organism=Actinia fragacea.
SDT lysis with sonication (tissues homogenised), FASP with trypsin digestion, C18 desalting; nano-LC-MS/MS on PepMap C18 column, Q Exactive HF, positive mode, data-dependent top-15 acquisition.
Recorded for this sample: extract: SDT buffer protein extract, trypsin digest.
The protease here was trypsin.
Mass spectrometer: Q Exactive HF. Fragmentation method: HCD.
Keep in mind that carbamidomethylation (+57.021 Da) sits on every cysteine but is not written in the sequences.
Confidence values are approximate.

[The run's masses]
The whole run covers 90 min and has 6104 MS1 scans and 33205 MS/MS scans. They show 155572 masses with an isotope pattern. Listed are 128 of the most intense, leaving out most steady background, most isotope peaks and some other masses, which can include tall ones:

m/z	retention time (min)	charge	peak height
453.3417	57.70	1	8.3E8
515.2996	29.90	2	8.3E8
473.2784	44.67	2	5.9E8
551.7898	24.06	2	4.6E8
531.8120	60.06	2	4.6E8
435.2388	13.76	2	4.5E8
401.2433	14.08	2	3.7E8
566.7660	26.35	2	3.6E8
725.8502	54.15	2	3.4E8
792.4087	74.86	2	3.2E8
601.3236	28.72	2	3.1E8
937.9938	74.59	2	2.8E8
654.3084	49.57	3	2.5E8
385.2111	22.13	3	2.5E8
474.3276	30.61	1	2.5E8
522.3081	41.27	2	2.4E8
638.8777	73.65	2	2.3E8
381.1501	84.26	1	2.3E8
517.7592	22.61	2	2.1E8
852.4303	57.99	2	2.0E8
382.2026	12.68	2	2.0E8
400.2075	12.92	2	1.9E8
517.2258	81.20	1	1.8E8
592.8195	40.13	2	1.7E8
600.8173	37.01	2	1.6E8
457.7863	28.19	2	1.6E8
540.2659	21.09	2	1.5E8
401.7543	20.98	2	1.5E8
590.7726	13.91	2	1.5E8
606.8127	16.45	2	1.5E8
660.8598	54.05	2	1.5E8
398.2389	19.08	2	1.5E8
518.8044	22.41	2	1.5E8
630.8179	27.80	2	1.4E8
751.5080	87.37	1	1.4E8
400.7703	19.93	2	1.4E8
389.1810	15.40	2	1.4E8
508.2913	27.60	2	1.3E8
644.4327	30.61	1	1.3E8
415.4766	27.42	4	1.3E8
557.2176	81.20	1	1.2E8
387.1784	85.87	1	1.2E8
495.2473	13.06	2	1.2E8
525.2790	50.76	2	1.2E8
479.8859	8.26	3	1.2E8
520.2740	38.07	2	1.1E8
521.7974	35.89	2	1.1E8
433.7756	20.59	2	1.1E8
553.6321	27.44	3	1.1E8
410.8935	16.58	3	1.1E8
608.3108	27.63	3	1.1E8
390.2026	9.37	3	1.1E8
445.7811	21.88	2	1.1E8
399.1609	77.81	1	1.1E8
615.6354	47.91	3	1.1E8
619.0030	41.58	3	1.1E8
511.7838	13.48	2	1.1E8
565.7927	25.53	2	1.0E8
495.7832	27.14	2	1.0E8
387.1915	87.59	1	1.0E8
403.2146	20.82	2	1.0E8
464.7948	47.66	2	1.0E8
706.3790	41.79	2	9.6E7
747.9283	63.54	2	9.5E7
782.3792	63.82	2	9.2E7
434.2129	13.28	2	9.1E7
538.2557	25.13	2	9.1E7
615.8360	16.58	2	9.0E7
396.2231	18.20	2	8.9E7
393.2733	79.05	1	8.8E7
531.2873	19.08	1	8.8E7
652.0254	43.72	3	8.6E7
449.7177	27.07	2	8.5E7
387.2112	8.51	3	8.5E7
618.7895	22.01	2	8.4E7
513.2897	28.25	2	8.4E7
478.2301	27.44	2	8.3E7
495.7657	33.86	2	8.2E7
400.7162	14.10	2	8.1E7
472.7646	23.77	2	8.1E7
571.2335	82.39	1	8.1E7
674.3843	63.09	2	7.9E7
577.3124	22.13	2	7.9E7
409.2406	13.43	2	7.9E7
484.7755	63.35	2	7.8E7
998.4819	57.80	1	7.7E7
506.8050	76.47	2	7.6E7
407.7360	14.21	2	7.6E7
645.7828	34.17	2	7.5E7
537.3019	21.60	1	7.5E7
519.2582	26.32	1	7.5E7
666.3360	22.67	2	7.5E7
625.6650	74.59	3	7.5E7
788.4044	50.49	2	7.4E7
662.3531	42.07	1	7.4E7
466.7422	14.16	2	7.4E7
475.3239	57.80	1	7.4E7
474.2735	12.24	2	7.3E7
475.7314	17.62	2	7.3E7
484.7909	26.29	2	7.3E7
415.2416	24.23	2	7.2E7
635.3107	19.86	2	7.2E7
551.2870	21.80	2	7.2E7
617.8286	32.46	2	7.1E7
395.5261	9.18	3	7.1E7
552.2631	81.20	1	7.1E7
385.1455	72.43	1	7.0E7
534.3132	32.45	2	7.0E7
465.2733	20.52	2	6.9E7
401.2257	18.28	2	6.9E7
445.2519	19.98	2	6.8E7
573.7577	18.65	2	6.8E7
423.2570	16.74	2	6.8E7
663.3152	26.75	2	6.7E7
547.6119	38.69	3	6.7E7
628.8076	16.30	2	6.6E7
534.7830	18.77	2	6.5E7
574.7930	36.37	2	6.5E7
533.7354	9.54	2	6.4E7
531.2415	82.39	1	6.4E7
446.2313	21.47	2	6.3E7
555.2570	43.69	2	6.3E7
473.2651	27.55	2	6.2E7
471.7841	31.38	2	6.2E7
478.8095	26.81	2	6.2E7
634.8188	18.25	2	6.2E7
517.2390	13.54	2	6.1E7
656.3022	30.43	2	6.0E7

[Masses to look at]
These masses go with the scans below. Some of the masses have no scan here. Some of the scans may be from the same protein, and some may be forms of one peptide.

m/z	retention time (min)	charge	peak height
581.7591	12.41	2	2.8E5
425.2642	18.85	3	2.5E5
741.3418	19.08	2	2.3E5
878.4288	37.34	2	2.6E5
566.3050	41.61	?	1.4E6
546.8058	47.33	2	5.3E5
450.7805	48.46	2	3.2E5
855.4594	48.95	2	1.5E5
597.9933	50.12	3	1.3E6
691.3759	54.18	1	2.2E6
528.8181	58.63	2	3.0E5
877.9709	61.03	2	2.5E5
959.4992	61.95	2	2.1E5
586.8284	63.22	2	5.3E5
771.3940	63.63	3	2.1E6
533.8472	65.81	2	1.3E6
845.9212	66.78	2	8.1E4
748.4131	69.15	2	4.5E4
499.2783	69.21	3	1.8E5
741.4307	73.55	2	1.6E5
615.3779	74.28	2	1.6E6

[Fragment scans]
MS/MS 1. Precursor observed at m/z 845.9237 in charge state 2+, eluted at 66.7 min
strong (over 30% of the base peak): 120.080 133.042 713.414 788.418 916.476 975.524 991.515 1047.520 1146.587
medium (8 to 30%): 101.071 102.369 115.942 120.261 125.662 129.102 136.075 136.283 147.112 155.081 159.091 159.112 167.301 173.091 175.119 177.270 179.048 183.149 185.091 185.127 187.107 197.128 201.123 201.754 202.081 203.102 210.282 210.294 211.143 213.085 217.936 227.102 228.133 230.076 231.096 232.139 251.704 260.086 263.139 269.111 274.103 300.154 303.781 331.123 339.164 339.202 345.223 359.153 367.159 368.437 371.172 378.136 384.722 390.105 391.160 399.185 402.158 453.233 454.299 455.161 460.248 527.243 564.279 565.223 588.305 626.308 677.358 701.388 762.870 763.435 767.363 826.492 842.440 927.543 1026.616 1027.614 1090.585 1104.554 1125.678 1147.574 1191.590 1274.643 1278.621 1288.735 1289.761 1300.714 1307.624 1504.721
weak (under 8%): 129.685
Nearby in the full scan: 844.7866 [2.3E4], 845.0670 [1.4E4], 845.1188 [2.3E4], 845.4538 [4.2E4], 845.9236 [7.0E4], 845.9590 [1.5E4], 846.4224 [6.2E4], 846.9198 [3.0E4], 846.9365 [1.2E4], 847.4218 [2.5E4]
Interpreted peaks: 175.119 is y1 +R, 232.139 is y2 +G, 345.223 is y3 +I, 460.248 is y4 +D, 588.305 is y5 +Q, 701.388 is y6 +L, 788.418 is y7 +S, 916.476 is y8 +Q, 1047.520 is y9 +M, 1146.587 is y10 +V, 1274.643 is y11 +Q, 1504.721 is y13 +TE, 187.107 is b2 +SV, 399.185 is b4-H2O, 527.243 is b5-H2O, 626.308 is b6-H2O, 159.112 is a2, 359.153 is int. TEQ, 101.071 is imm(Q)
Proposed peptides:
  SVTEQVMQSLQDIGR (very strong)
From: E3 ubiquitin-protein ligase TRIM71-like (LOC116292368, A0A6P8HS50, Actinia tenebrosa)

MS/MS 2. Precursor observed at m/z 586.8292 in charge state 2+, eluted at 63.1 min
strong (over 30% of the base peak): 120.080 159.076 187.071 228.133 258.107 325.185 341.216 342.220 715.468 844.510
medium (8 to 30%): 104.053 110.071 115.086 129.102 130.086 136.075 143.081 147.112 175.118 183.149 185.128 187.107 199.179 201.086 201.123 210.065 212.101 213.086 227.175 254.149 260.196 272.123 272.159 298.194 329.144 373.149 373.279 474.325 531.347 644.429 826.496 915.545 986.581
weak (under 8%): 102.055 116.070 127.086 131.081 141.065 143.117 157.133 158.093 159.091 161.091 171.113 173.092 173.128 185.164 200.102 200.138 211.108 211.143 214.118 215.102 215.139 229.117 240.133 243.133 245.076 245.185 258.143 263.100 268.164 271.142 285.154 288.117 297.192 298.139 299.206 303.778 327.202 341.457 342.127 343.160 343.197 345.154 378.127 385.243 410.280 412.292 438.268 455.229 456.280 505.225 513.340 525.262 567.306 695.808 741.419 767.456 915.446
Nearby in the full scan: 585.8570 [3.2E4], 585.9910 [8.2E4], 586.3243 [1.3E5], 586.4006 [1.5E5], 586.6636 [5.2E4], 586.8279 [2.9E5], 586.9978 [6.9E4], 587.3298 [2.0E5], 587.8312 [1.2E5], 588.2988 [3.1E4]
Interpreted peaks: 147.112 is y1 +K, 260.196 is y2 +L, 373.279 is y3 +L, 474.325 is y4 +T, 531.347 is y5 +G, 644.429 is y6 +L, 715.468 is y7 +A, 844.510 is y8 +E, 915.545 is y9 +A, 986.581 is y10 +A, 187.071 is b2 +DA, 258.107 is b3 +A, 329.144 is b4 +A, 129.102 is y1-H2O, 130.086 is y1-NH3, 513.340 is y5-H2O, 826.496 is y8-H2O, 159.076 is a2, 214.118 is int. AAA, 254.149 is int. LGT-H2O, 272.123 is int. AAE, 272.159 is int. LGT, 343.160 is int. AAAE, 343.197 is int. ALGT, 385.243 is int. LGTL, 102.055 is imm(E)
Proposed peptides:
  DAAAEALGTLLK (very strong)
From: Cytoskeleton-associated protein 5-like (LOC116302090, A0A6P8IJR5, Actinia tenebrosa)

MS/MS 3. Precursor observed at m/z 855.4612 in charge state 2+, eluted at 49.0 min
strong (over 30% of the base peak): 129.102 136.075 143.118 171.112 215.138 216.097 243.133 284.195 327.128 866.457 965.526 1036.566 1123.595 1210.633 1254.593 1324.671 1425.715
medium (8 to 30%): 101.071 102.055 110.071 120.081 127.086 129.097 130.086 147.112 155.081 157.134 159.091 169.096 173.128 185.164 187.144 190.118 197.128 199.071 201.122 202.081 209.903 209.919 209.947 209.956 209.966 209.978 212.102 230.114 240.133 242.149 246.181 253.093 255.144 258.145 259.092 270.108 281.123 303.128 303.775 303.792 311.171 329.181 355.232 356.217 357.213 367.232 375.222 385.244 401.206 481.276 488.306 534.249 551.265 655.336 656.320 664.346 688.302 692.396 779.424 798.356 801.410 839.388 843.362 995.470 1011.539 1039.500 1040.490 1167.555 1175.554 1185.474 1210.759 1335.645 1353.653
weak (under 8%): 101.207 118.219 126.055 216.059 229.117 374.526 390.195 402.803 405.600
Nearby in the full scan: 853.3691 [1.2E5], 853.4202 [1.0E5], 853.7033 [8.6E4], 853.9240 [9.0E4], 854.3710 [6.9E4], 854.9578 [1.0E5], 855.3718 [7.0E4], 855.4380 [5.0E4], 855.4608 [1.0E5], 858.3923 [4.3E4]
Interpreted peaks: 147.112 is y1 +K, 246.181 is y2 +V, 375.222 is y3 +E, 488.306 is y4 +L, 692.396 is y6 +GF, 779.424 is y7 +S, 866.457 is y8 +S, 965.526 is y9 +V, 1036.566 is y10 +A, 1123.595 is y11 +S, 1210.633 is y12 +S, 1324.671 is y13 +N, 1425.715 is y14 +T, 171.112 is b2 +AV, 284.195 is b3 +I, 385.244 is b4 +T, 129.102 is y1-H2O, 130.086 is y1-NH3, 357.213 is y3-H2O, 367.232 is b4-H2O, 481.276 is b5-H2O, 655.336 is b7-H2O, 656.320 is b7-NH3, 143.118 is a2, 187.144 is int. IT-CO, 197.128 is int. IT-H2O, 201.122 is int. EV-CO, 202.081 is int. NS, 215.138 is int. IT, 216.097 is int. TN, 229.117 is int. EV, 240.133 is int. SAV-H2O, 243.133 is int. LE, 258.145 is int. SAV, 303.128 is int. TNS, 311.171 is int. ITN-H2O, 329.181 is int. ITN, 102.055 is imm(E), 120.081 is imm(F)
Proposed peptides:
  AVITNSSAVSSGFLEVK selected as M+1 (very strong)
From: Uncharacterized protein LOC116287253 isoform X1 (LOC116287253, A0A6P8H2A9, Actinia tenebrosa)

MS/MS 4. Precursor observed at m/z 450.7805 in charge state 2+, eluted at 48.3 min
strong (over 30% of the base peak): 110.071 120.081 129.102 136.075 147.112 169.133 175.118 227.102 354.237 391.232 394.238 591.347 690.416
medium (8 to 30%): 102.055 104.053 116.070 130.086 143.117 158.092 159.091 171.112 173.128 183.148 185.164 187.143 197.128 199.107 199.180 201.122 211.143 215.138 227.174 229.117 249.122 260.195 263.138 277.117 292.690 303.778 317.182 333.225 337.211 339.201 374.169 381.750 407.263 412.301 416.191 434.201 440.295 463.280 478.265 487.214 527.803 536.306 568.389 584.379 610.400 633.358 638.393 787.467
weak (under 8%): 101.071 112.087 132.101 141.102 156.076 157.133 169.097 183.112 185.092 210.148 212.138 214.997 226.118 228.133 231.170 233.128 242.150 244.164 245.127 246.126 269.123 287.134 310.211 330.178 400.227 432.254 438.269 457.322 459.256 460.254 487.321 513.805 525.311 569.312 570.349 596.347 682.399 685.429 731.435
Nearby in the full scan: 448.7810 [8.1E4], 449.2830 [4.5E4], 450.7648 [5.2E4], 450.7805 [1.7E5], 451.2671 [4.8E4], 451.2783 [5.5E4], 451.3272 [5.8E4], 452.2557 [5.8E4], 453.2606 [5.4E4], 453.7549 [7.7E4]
Interpreted peaks: 147.112 is y1 +K, 391.232 is y3 +PF, 478.265 is y4 +S, 591.347 is y5 +I, 690.416 is y6 +V, 787.467 is y7 +P, 394.238 is y7++, 211.143 is b2 +LP, 310.211 is b3 +V, 129.102 is y1-H2O, 130.086 is y1-NH3, 460.254 is y4-H2O, 183.148 is a2, 120.081 is imm(F)
Proposed peptides:
  LPVISPFK (very strong)
From: Uncharacterized protein LOC116305325 (LOC116305325, A0A6P8IVQ3, Actinia tenebrosa)

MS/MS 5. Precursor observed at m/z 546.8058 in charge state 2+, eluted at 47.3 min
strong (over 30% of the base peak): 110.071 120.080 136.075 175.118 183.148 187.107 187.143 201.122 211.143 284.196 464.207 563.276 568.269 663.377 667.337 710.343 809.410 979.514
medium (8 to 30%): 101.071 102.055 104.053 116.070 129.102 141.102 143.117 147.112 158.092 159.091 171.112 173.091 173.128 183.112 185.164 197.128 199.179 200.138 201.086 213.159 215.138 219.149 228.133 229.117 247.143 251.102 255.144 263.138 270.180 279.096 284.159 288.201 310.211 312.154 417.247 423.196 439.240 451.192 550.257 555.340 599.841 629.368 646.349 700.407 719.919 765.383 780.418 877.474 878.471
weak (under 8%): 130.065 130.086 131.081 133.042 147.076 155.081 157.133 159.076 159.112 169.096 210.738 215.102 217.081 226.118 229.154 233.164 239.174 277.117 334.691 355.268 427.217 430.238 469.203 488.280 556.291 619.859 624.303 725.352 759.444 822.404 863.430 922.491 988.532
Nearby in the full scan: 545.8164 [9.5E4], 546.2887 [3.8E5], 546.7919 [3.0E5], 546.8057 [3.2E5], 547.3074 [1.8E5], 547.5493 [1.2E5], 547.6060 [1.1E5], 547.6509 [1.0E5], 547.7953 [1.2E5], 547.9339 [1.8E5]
Interpreted peaks: 175.118 is y1 +R, 464.207 is y4 +SSD, 563.276 is y5 +V, 710.343 is y6 +F, 809.410 is y7 +V, 922.491 is y8 +I, 979.514 is y9 +G, 171.112 is b2 +IG, 284.196 is b3 +I, 158.092 is y1-NH3, 143.117 is a2, 270.180 is int. GIV, 417.247 is int. GIVF, 120.080 is imm(F)
Proposed peptides:
  IGIVFVSSDR (very strong)
From: Nucleoredoxin-like protein 2 (LOC116300290, A0A6P8IE83, Actinia tenebrosa)

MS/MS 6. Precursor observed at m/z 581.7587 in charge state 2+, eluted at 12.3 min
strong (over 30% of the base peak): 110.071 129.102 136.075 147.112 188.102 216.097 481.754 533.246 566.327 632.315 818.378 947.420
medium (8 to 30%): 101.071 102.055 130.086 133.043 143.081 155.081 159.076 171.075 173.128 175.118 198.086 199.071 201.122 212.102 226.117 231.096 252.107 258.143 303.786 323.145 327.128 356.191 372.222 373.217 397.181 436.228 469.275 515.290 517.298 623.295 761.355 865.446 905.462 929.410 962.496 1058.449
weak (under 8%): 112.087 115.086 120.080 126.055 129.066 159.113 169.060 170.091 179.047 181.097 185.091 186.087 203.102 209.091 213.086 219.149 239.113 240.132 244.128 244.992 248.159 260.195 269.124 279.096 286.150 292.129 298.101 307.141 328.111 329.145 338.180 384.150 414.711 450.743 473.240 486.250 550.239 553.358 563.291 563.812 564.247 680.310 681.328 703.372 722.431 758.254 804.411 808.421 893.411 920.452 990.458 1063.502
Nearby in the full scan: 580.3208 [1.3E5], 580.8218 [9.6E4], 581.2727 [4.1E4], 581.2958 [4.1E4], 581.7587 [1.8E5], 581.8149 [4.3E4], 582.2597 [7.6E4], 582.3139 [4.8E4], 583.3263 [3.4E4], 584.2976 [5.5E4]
Interpreted peaks: 175.118 is y1 +R, 373.217 is y3 +PT, 533.246 is y4 +C, 632.315 is y5 +V, 761.355 is y6 +E, 818.378 is y7 +G, 947.420 is y8 +E, 216.097 is b2 +NT, 356.191 is y3-NH3, 929.410 is y8-H2O, 198.086 is b2-H2O, 199.071 is b2-NH3, 327.128 is b3-H2O, 328.111 is b3-NH3, 384.150 is b4-H2O, 188.102 is a2, 102.055 is imm(E), 112.087 is imm(R-NH3), 133.043 is imm(C(cam))
Proposed peptides:
  NTEGEVCPTR (very strong)
From: E3 ubiquitin-protein ligase TRIM71-like (LOC116292368, A0A6P8HS50, Actinia tenebrosa)

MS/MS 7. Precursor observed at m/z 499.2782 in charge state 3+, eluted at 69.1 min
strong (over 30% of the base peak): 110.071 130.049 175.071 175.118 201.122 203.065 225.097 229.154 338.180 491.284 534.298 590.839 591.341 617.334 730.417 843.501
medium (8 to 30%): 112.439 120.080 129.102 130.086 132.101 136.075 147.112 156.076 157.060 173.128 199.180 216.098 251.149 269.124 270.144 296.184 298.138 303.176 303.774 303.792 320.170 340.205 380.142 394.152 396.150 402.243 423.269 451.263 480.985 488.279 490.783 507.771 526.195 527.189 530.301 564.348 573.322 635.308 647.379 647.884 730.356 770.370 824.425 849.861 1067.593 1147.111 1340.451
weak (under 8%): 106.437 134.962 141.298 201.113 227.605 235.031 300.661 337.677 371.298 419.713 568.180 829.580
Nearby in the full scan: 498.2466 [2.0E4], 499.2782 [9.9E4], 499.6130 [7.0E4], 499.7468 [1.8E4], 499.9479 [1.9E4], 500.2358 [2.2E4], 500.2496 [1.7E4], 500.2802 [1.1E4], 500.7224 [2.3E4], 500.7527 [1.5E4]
Interpreted peaks: 175.118 is y1 +R, 303.176 is y2 +Q, 402.243 is y3 +V, 530.301 is y4 +Q, 617.334 is y5 +S, 730.417 is y6 +L, 843.501 is y7 +L, 490.783 is y8++ +H, 1067.593 is y9 +S, 534.298 is y9++, 590.839 is y10++ +L, 647.379 is y11++ +I, 203.065 is b2 +DS, 298.138 is b3-H2O, 635.308 is b6-H2O, 175.071 is a2, 173.128 is int. SI-CO, 201.122 is int. SI, 216.098 is int. SQ, 225.097 is int. SH, 251.149 is int. HL, 320.170 is int. LSH-H2O, 338.180 is int. LSH, 451.263 is int. ILSH, 110.071 is imm(H), 591.341 is y10++ M+1, 647.884 is y11++ M+1
Proposed peptides:
  DSILSHLLSQVQR (very strong)
From: Uncharacterized protein LOC116287253 isoform X1 (LOC116287253, A0A6P8H2A9, Actinia tenebrosa)

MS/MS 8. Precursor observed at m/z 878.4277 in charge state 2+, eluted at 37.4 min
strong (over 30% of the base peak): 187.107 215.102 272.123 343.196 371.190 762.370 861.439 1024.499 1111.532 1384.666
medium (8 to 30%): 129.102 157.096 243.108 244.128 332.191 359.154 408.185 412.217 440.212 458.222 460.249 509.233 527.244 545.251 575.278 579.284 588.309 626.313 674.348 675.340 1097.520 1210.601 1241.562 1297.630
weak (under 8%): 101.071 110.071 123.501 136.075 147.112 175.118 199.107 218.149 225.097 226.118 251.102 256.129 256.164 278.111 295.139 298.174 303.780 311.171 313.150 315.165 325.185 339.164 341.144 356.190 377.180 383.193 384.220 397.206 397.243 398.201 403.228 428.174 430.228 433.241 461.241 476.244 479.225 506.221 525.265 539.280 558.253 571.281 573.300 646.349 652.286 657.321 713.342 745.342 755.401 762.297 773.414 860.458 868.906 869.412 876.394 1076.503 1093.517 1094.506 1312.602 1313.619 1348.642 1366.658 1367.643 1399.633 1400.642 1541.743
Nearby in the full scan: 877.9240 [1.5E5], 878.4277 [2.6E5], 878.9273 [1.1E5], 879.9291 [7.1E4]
Interpreted peaks: 147.112 is y1 +K, 397.206 is y3 +YS, 525.265 is y5 +GA, 1097.520 is y10, 1241.562 is y12 +GS, 1312.602 is y13 +A, 1399.633 is y14 +S, 243.108 is b2 +QN, 356.190 is b3 +L, 571.281 is b6 +SAG, 129.102 is y1-H2O, 225.097 is b2-H2O, 339.164 is b3-NH3, 101.071 is a1, 868.906 is precursor-H2O++, 136.075 is imm(Y), 869.412 is precursor-H2O++ M+1, 1400.642 is y14 M+1
Proposed peptides:
  QNLSAGSPFEAQGAYSK selected as M+1 (weak)
From: dihydroxy-acid dehydratase (LOC116304635, A0A6P8IVZ7, Actinia tenebrosa), if the peptide is right

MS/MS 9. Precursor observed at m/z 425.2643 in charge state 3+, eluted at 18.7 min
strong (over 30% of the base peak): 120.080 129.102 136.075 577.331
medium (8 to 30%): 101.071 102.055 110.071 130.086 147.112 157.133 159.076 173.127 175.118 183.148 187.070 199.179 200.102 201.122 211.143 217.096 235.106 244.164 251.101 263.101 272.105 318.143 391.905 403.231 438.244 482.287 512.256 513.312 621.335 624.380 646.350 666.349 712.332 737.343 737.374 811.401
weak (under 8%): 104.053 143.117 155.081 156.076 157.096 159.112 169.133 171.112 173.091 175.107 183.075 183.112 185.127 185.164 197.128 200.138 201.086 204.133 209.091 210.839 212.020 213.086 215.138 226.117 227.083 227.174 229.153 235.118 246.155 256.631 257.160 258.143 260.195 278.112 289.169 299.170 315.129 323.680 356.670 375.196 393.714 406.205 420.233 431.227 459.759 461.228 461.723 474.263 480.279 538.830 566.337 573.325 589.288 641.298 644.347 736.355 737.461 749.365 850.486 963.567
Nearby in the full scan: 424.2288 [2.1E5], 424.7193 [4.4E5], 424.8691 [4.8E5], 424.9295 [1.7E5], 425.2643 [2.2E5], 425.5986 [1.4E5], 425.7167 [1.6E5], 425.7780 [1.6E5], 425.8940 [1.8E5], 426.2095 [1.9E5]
Interpreted peaks: 147.112 is y1 +K, 204.133 is y2 +G, 438.244 is y4 +PH, 566.337 is y5 +K, 850.486 is y8 +ANV, 963.567 is y9 +L, 482.287 is y9++, 538.830 is y10++ +I, 391.905 is y11+++ +P, 197.128 is b2 +VP, 129.102 is y1-H2O, 130.086 is y1-NH3, 420.233 is y4-H2O, 169.133 is a2, 110.071 is imm(H)
Proposed peptides:
  VPILANVKPHGK selected as M+1 (strong)
From: dihydroxy-acid dehydratase (LOC116304635, A0A6P8IVZ7, Actinia tenebrosa)

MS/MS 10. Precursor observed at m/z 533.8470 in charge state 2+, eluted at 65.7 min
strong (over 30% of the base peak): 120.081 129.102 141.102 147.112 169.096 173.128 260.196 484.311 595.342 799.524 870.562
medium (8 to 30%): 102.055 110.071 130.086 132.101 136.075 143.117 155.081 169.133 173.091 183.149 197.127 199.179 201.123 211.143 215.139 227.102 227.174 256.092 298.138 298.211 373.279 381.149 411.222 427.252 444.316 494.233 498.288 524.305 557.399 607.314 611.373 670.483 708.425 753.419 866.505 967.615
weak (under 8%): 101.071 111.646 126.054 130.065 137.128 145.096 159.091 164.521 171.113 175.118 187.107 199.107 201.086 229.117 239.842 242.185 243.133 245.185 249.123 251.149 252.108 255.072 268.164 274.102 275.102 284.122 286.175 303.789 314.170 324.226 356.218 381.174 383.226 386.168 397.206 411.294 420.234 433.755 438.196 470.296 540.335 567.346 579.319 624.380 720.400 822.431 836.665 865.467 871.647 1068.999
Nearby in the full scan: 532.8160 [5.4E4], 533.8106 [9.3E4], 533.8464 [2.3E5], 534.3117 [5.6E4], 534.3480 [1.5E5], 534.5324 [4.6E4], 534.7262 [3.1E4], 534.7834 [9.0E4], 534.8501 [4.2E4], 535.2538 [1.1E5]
Interpreted peaks: 147.112 is y1 +K, 260.196 is y2 +L, 373.279 is y3 +I, 444.316 is y4 +A, 557.399 is y5 +L, 670.483 is y6 +L, 799.524 is y7 +E, 870.562 is y8 +A, 967.615 is y9 +P, 484.311 is y9++, 197.127 is b2 +VP, 268.164 is b3 +A, 397.206 is b4 +E, 129.102 is y1-H2O, 130.086 is y1-NH3, 242.185 is y2-H2O, 169.133 is a2, 298.138 is int. PAE, 298.211 is int. LLA, 314.170 is int. AEL, 356.218 is int. ELL, 411.222 is int. PAEL, 411.294 is int. LLAI, 427.252 is int. AELL, 524.305 is int. PAELL, 595.342 is int. PAELLA, 102.055 is imm(E)
Proposed peptides:
  VPAELLAILK (very strong)
From: Bleomycin hydrolase (LOC116295917, A0A6P8I4L2, Actinia tenebrosa)

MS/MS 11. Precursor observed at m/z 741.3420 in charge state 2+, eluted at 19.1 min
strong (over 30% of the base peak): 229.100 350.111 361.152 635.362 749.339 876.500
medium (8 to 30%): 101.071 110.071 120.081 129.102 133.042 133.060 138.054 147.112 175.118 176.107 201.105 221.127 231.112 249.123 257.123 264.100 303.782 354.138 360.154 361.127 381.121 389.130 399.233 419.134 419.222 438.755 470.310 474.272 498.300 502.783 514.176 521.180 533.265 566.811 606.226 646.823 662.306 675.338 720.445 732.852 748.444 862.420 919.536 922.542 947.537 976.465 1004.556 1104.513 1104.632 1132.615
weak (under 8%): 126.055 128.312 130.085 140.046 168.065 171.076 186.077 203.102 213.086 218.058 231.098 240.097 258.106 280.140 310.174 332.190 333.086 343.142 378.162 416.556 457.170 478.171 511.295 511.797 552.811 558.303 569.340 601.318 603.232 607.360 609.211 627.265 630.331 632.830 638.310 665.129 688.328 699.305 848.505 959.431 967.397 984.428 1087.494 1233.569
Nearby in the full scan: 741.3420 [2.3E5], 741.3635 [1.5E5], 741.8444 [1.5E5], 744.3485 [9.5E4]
Interpreted peaks: 147.112 is y1 +K, 332.190 is y3 +NA, 419.222 is y4 +S, 533.265 is y5 +N, 662.306 is y6 +E, 749.339 is y7 +S, 862.420 is y8 +I, 976.465 is y9 +N, 1104.513 is y10 +Q, 1233.569 is y11 +E, 249.123 is b2 +FT, 378.162 is b3 +E, 129.102 is y1-H2O, 130.085 is y1-NH3, 959.431 is y9-NH3, 1087.494 is y10-NH3, 231.112 is b2-H2O, 360.154 is b3-H2O, 603.232 is b5-NH3, 221.127 is a2, 101.071 is imm(Q), 120.081 is imm(F)
Proposed peptides:
  FTEQNISENSNAK (very strong)
From: Uncharacterized protein LOC116287253 isoform X1 (LOC116287253, A0A6P8H2A9, Actinia tenebrosa)

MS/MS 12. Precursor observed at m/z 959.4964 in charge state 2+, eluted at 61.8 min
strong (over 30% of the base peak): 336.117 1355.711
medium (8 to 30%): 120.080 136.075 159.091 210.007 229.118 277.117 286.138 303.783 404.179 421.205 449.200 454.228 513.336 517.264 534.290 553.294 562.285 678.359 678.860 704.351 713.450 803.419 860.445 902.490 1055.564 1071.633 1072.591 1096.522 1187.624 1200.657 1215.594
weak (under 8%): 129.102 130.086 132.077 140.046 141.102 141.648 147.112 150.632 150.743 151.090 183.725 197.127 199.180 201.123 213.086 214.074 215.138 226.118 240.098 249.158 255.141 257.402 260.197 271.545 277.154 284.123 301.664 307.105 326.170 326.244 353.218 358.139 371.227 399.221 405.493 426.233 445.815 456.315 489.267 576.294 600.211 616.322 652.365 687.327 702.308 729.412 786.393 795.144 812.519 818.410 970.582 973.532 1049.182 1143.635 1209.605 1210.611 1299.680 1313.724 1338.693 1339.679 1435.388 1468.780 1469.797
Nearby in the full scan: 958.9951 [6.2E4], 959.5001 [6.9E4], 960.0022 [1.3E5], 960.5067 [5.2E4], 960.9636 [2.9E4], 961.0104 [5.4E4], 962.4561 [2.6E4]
Interpreted peaks: no ion series assigned
Proposed peptides: not identified

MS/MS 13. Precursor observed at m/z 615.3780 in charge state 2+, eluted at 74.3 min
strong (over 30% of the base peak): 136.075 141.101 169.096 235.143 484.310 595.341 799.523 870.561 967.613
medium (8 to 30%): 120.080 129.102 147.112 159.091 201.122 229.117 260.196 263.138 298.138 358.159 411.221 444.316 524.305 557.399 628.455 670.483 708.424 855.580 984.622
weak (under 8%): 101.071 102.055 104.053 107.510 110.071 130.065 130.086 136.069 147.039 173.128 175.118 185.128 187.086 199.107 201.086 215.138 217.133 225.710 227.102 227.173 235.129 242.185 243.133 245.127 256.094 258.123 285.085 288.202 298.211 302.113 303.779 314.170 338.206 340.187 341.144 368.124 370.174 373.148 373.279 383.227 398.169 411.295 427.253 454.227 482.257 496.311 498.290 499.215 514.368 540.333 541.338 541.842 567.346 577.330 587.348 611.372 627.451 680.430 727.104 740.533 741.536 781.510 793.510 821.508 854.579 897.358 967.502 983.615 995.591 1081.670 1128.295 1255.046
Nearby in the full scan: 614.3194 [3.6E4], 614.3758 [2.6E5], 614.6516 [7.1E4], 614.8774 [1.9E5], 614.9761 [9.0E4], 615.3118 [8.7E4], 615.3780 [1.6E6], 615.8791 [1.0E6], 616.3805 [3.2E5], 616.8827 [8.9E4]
Relative to scan 10, this peptide measures about 163.06 Da heavier. Shared peaks include scan 10's y3, y4, y5, y6, y7, y8, y9 and y9++.
Interpreted peaks: 147.112 is y1 +K, 260.196 is y2 +L, 373.279 is y3 +I, 444.316 is y4 +A, 557.399 is y5 +L, 670.483 is y6 +L, 799.523 is y7 +E, 870.561 is y8 +A, 967.613 is y9 +P, 484.310 is y9++, 263.138 is b2 +YV, 129.102 is y1-H2O, 130.086 is y1-NH3, 242.185 is y2-H2O, 781.510 is y7-H2O, 245.127 is b2-H2O, 235.143 is a2, 141.101 is int. PA-CO, 169.096 is int. PA, 185.128 is int. LA, 201.086 is int. AE, 215.138 is int. EL-CO, 227.173 is int. LL, 243.133 is int. EL, 298.138 is int. PAE, 298.211 is int. LLA, 314.170 is int. AEL, 411.221 is int. PAEL, 411.295 is int. LLAI, 427.253 is int. AELL, 524.305 is int. PAELL, 595.341 is int. PAELLA, 102.055 is imm(E), 136.075 is imm(Y)
Proposed peptides:
  YVPAELLAILK (very strong)
From: Bleomycin hydrolase (LOC116295917, A0A6P8I4L2, Actinia tenebrosa)

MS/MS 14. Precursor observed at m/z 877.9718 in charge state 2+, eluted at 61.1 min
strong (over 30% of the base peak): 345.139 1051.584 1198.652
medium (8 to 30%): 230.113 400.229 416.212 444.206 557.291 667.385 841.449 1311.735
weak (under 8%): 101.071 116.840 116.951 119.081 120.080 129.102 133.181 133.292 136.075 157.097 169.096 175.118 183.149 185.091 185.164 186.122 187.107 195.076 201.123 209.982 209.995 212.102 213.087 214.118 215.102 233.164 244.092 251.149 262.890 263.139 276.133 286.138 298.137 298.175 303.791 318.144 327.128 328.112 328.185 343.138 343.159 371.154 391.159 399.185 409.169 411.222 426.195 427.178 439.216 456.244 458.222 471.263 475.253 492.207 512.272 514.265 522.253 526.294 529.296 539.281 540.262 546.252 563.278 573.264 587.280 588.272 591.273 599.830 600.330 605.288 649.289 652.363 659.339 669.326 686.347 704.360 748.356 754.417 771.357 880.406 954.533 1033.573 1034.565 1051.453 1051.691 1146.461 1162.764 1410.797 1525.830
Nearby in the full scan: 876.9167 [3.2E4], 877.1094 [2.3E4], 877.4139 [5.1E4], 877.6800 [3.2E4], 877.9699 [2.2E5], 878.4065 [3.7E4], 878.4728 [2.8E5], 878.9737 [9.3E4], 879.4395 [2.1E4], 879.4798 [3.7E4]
Interpreted peaks: 175.118 is y1 +R, 400.229 is y4 +PAG, 471.263 is y5 +A, 667.385 is y7 +PV, 754.417 is y8 +S, 841.449 is y9 +S, 954.533 is y10 +L, 1051.584 is y11 +P, 526.294 is y11++, 1198.652 is y12 +F, 599.830 is y12++, 1311.735 is y13 +I, 1410.797 is y14 +V, 1525.830 is y15 +D, 230.113 is b2 +TQ, 345.139 is b3 +D, 444.206 is b4 +V, 557.291 is b5 +I, 704.360 is b6 +F, 1033.573 is y11-H2O, 1034.565 is y11-NH3, 212.102 is b2-H2O, 213.087 is b2-NH3, 327.128 is b3-H2O, 328.112 is b3-NH3, 426.195 is b4-H2O, 427.178 is b4-NH3, 539.281 is b5-H2O, 540.262 is b5-NH3, 686.347 is b6-H2O, 416.212 is a4, 529.296 is a5, 157.097 is int. SP-CO, 169.096 is int. AP, 185.091 is int. SP, 187.107 is int. DV-CO, 201.123 is int. LS, 215.102 is int. DV, 244.092 is int. QD, 298.175 is int. PLS, 328.185 is int. DVI, 343.159 is int. QDV, 456.244 is int. QDVI, 475.253 is int. DVIF, 101.071 is imm(Q), 120.080 is imm(F), 600.330 is y12++ M+1
Proposed peptides:
  TQDVIFPLSSPVAPAGR (very strong)
From: dihydroxy-acid dehydratase (LOC116304635, A0A6P8IVZ7, Actinia tenebrosa)

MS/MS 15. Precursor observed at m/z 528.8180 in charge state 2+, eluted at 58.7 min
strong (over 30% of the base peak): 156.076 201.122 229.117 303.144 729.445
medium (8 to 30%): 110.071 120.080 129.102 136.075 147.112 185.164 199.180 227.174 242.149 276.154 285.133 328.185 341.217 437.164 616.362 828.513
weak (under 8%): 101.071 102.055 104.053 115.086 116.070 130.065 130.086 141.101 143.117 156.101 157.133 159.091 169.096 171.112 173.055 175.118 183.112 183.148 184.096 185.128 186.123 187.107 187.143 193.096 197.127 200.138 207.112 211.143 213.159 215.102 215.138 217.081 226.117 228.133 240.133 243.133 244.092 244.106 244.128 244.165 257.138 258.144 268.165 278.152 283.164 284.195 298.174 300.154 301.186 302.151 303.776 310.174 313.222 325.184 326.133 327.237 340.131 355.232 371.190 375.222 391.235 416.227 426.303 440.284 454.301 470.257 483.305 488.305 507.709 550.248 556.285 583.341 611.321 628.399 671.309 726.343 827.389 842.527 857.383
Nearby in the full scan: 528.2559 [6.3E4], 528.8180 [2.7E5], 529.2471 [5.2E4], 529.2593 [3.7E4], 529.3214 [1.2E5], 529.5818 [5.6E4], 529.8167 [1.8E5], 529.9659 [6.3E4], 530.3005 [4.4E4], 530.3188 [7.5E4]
Interpreted peaks: 147.112 is y1 +K, 276.154 is y2 +E, 375.222 is y3 +V, 488.305 is y4 +L, 616.362 is y6 +GA, 729.445 is y7 +L, 828.513 is y8 +V, 229.117 is b2 +DL, 328.185 is b3 +V, 129.102 is y1-H2O, 130.086 is y1-NH3, 258.144 is y2-H2O, 310.174 is b3-H2O, 201.122 is a2, 242.149 is int. LGA, 284.195 is int. ALV, 341.217 is int. VLGA, 355.232 is int. LGAL, 102.055 is imm(E)
Proposed peptides:
  DLVLGALVEK (very strong)
From: Uncharacterized protein LOC116287253 isoform X1 (LOC116287253, A0A6P8H2A9, Actinia tenebrosa)

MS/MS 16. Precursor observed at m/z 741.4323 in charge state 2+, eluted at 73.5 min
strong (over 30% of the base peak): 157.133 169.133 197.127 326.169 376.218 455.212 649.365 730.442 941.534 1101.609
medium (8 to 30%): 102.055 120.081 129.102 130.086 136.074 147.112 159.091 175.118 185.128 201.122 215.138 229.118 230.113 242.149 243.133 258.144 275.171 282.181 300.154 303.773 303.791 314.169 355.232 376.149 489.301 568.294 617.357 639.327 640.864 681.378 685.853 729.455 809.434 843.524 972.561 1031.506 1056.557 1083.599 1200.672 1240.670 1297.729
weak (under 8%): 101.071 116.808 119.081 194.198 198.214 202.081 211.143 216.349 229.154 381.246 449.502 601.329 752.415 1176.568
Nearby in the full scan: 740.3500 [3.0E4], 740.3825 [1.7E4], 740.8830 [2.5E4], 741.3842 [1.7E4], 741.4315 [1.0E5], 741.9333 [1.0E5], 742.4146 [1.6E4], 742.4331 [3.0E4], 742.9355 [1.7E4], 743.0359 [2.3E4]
Interpreted peaks: no ion series assigned
Proposed peptides: unidentified

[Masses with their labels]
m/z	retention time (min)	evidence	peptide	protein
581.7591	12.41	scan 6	NTEGEVCPTR	E3 ubiquitin-protein ligase TRIM71-like (A0A6P8HS50)
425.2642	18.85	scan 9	VPILANVKPHGK selected as M+1	dihydroxy-acid dehydratase (A0A6P8IVZ7)
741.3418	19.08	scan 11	FTEQNISENSNAK	Uncharacterized protein LOC116287253 isoform X1 (A0A6P8H2A9)
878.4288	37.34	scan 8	QNLSAGSPFEAQGAYSK selected as M+1 (uncertain)	dihydroxy-acid dehydratase (A0A6P8IVZ7), if the peptide is right
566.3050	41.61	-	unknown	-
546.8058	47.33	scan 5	IGIVFVSSDR	Nucleoredoxin-like protein 2 (A0A6P8IE83)
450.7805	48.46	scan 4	LPVISPFK	Uncharacterized protein LOC116305325 (A0A6P8IVQ3)
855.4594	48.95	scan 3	AVITNSSAVSSGFLEVK selected as M+1	Uncharacterized protein LOC116287253 isoform X1 (A0A6P8H2A9)
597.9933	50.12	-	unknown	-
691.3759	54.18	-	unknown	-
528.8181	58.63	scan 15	DLVLGALVEK	Uncharacterized protein LOC116287253 isoform X1 (A0A6P8H2A9)
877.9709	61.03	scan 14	TQDVIFPLSSPVAPAGR	dihydroxy-acid dehydratase (A0A6P8IVZ7)
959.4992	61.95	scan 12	unknown	-
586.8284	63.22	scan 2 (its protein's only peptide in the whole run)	DAAAEALGTLLK	Cytoskeleton-associated protein 5-like (A0A6P8IJR5) (rests on one peptide)
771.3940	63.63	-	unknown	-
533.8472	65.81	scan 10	VPAELLAILK	Bleomycin hydrolase (A0A6P8I4L2)
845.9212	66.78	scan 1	SVTEQVMQSLQDIGR	E3 ubiquitin-protein ligase TRIM71-like (A0A6P8HS50)
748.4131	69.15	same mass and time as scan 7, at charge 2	DSILSHLLSQVQR	Uncharacterized protein LOC116287253 isoform X1 (A0A6P8H2A9)
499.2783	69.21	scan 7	DSILSHLLSQVQR	Uncharacterized protein LOC116287253 isoform X1 (A0A6P8H2A9)
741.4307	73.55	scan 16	unknown	-
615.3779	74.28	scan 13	YVPAELLAILK	Bleomycin hydrolase (A0A6P8I4L2)

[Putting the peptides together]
- Scans 1 and 6: 2 peptides of E3 ubiquitin-protein ligase TRIM71-like (LOC116292368, A0A6P8HS50, Actinia tenebrosa). These scans cover residues 381-395 and 428-437 of its 784 residues.
- Scans 3, 7, 11 and 15: 4 peptides of Uncharacterized protein LOC116287253 isoform X1 (LOC116287253, A0A6P8H2A9, Actinia tenebrosa). These scans cover residues 180-192, 291-307, 1423-1432 and 2245-2257 of its 3212 residues.
- Scans 9 and 14: 2 peptides of dihydroxy-acid dehydratase (LOC116304635, A0A6P8IVZ7, Actinia tenebrosa). These scans cover residues 296-307 and 359-375 of its 554 residues. Scan 8 may belong here too.
- Scans 10 and 13: 2 peptides of Bleomycin hydrolase (LOC116295917, A0A6P8I4L2, Actinia tenebrosa). These scans cover residues 454-464 of its 488 residues.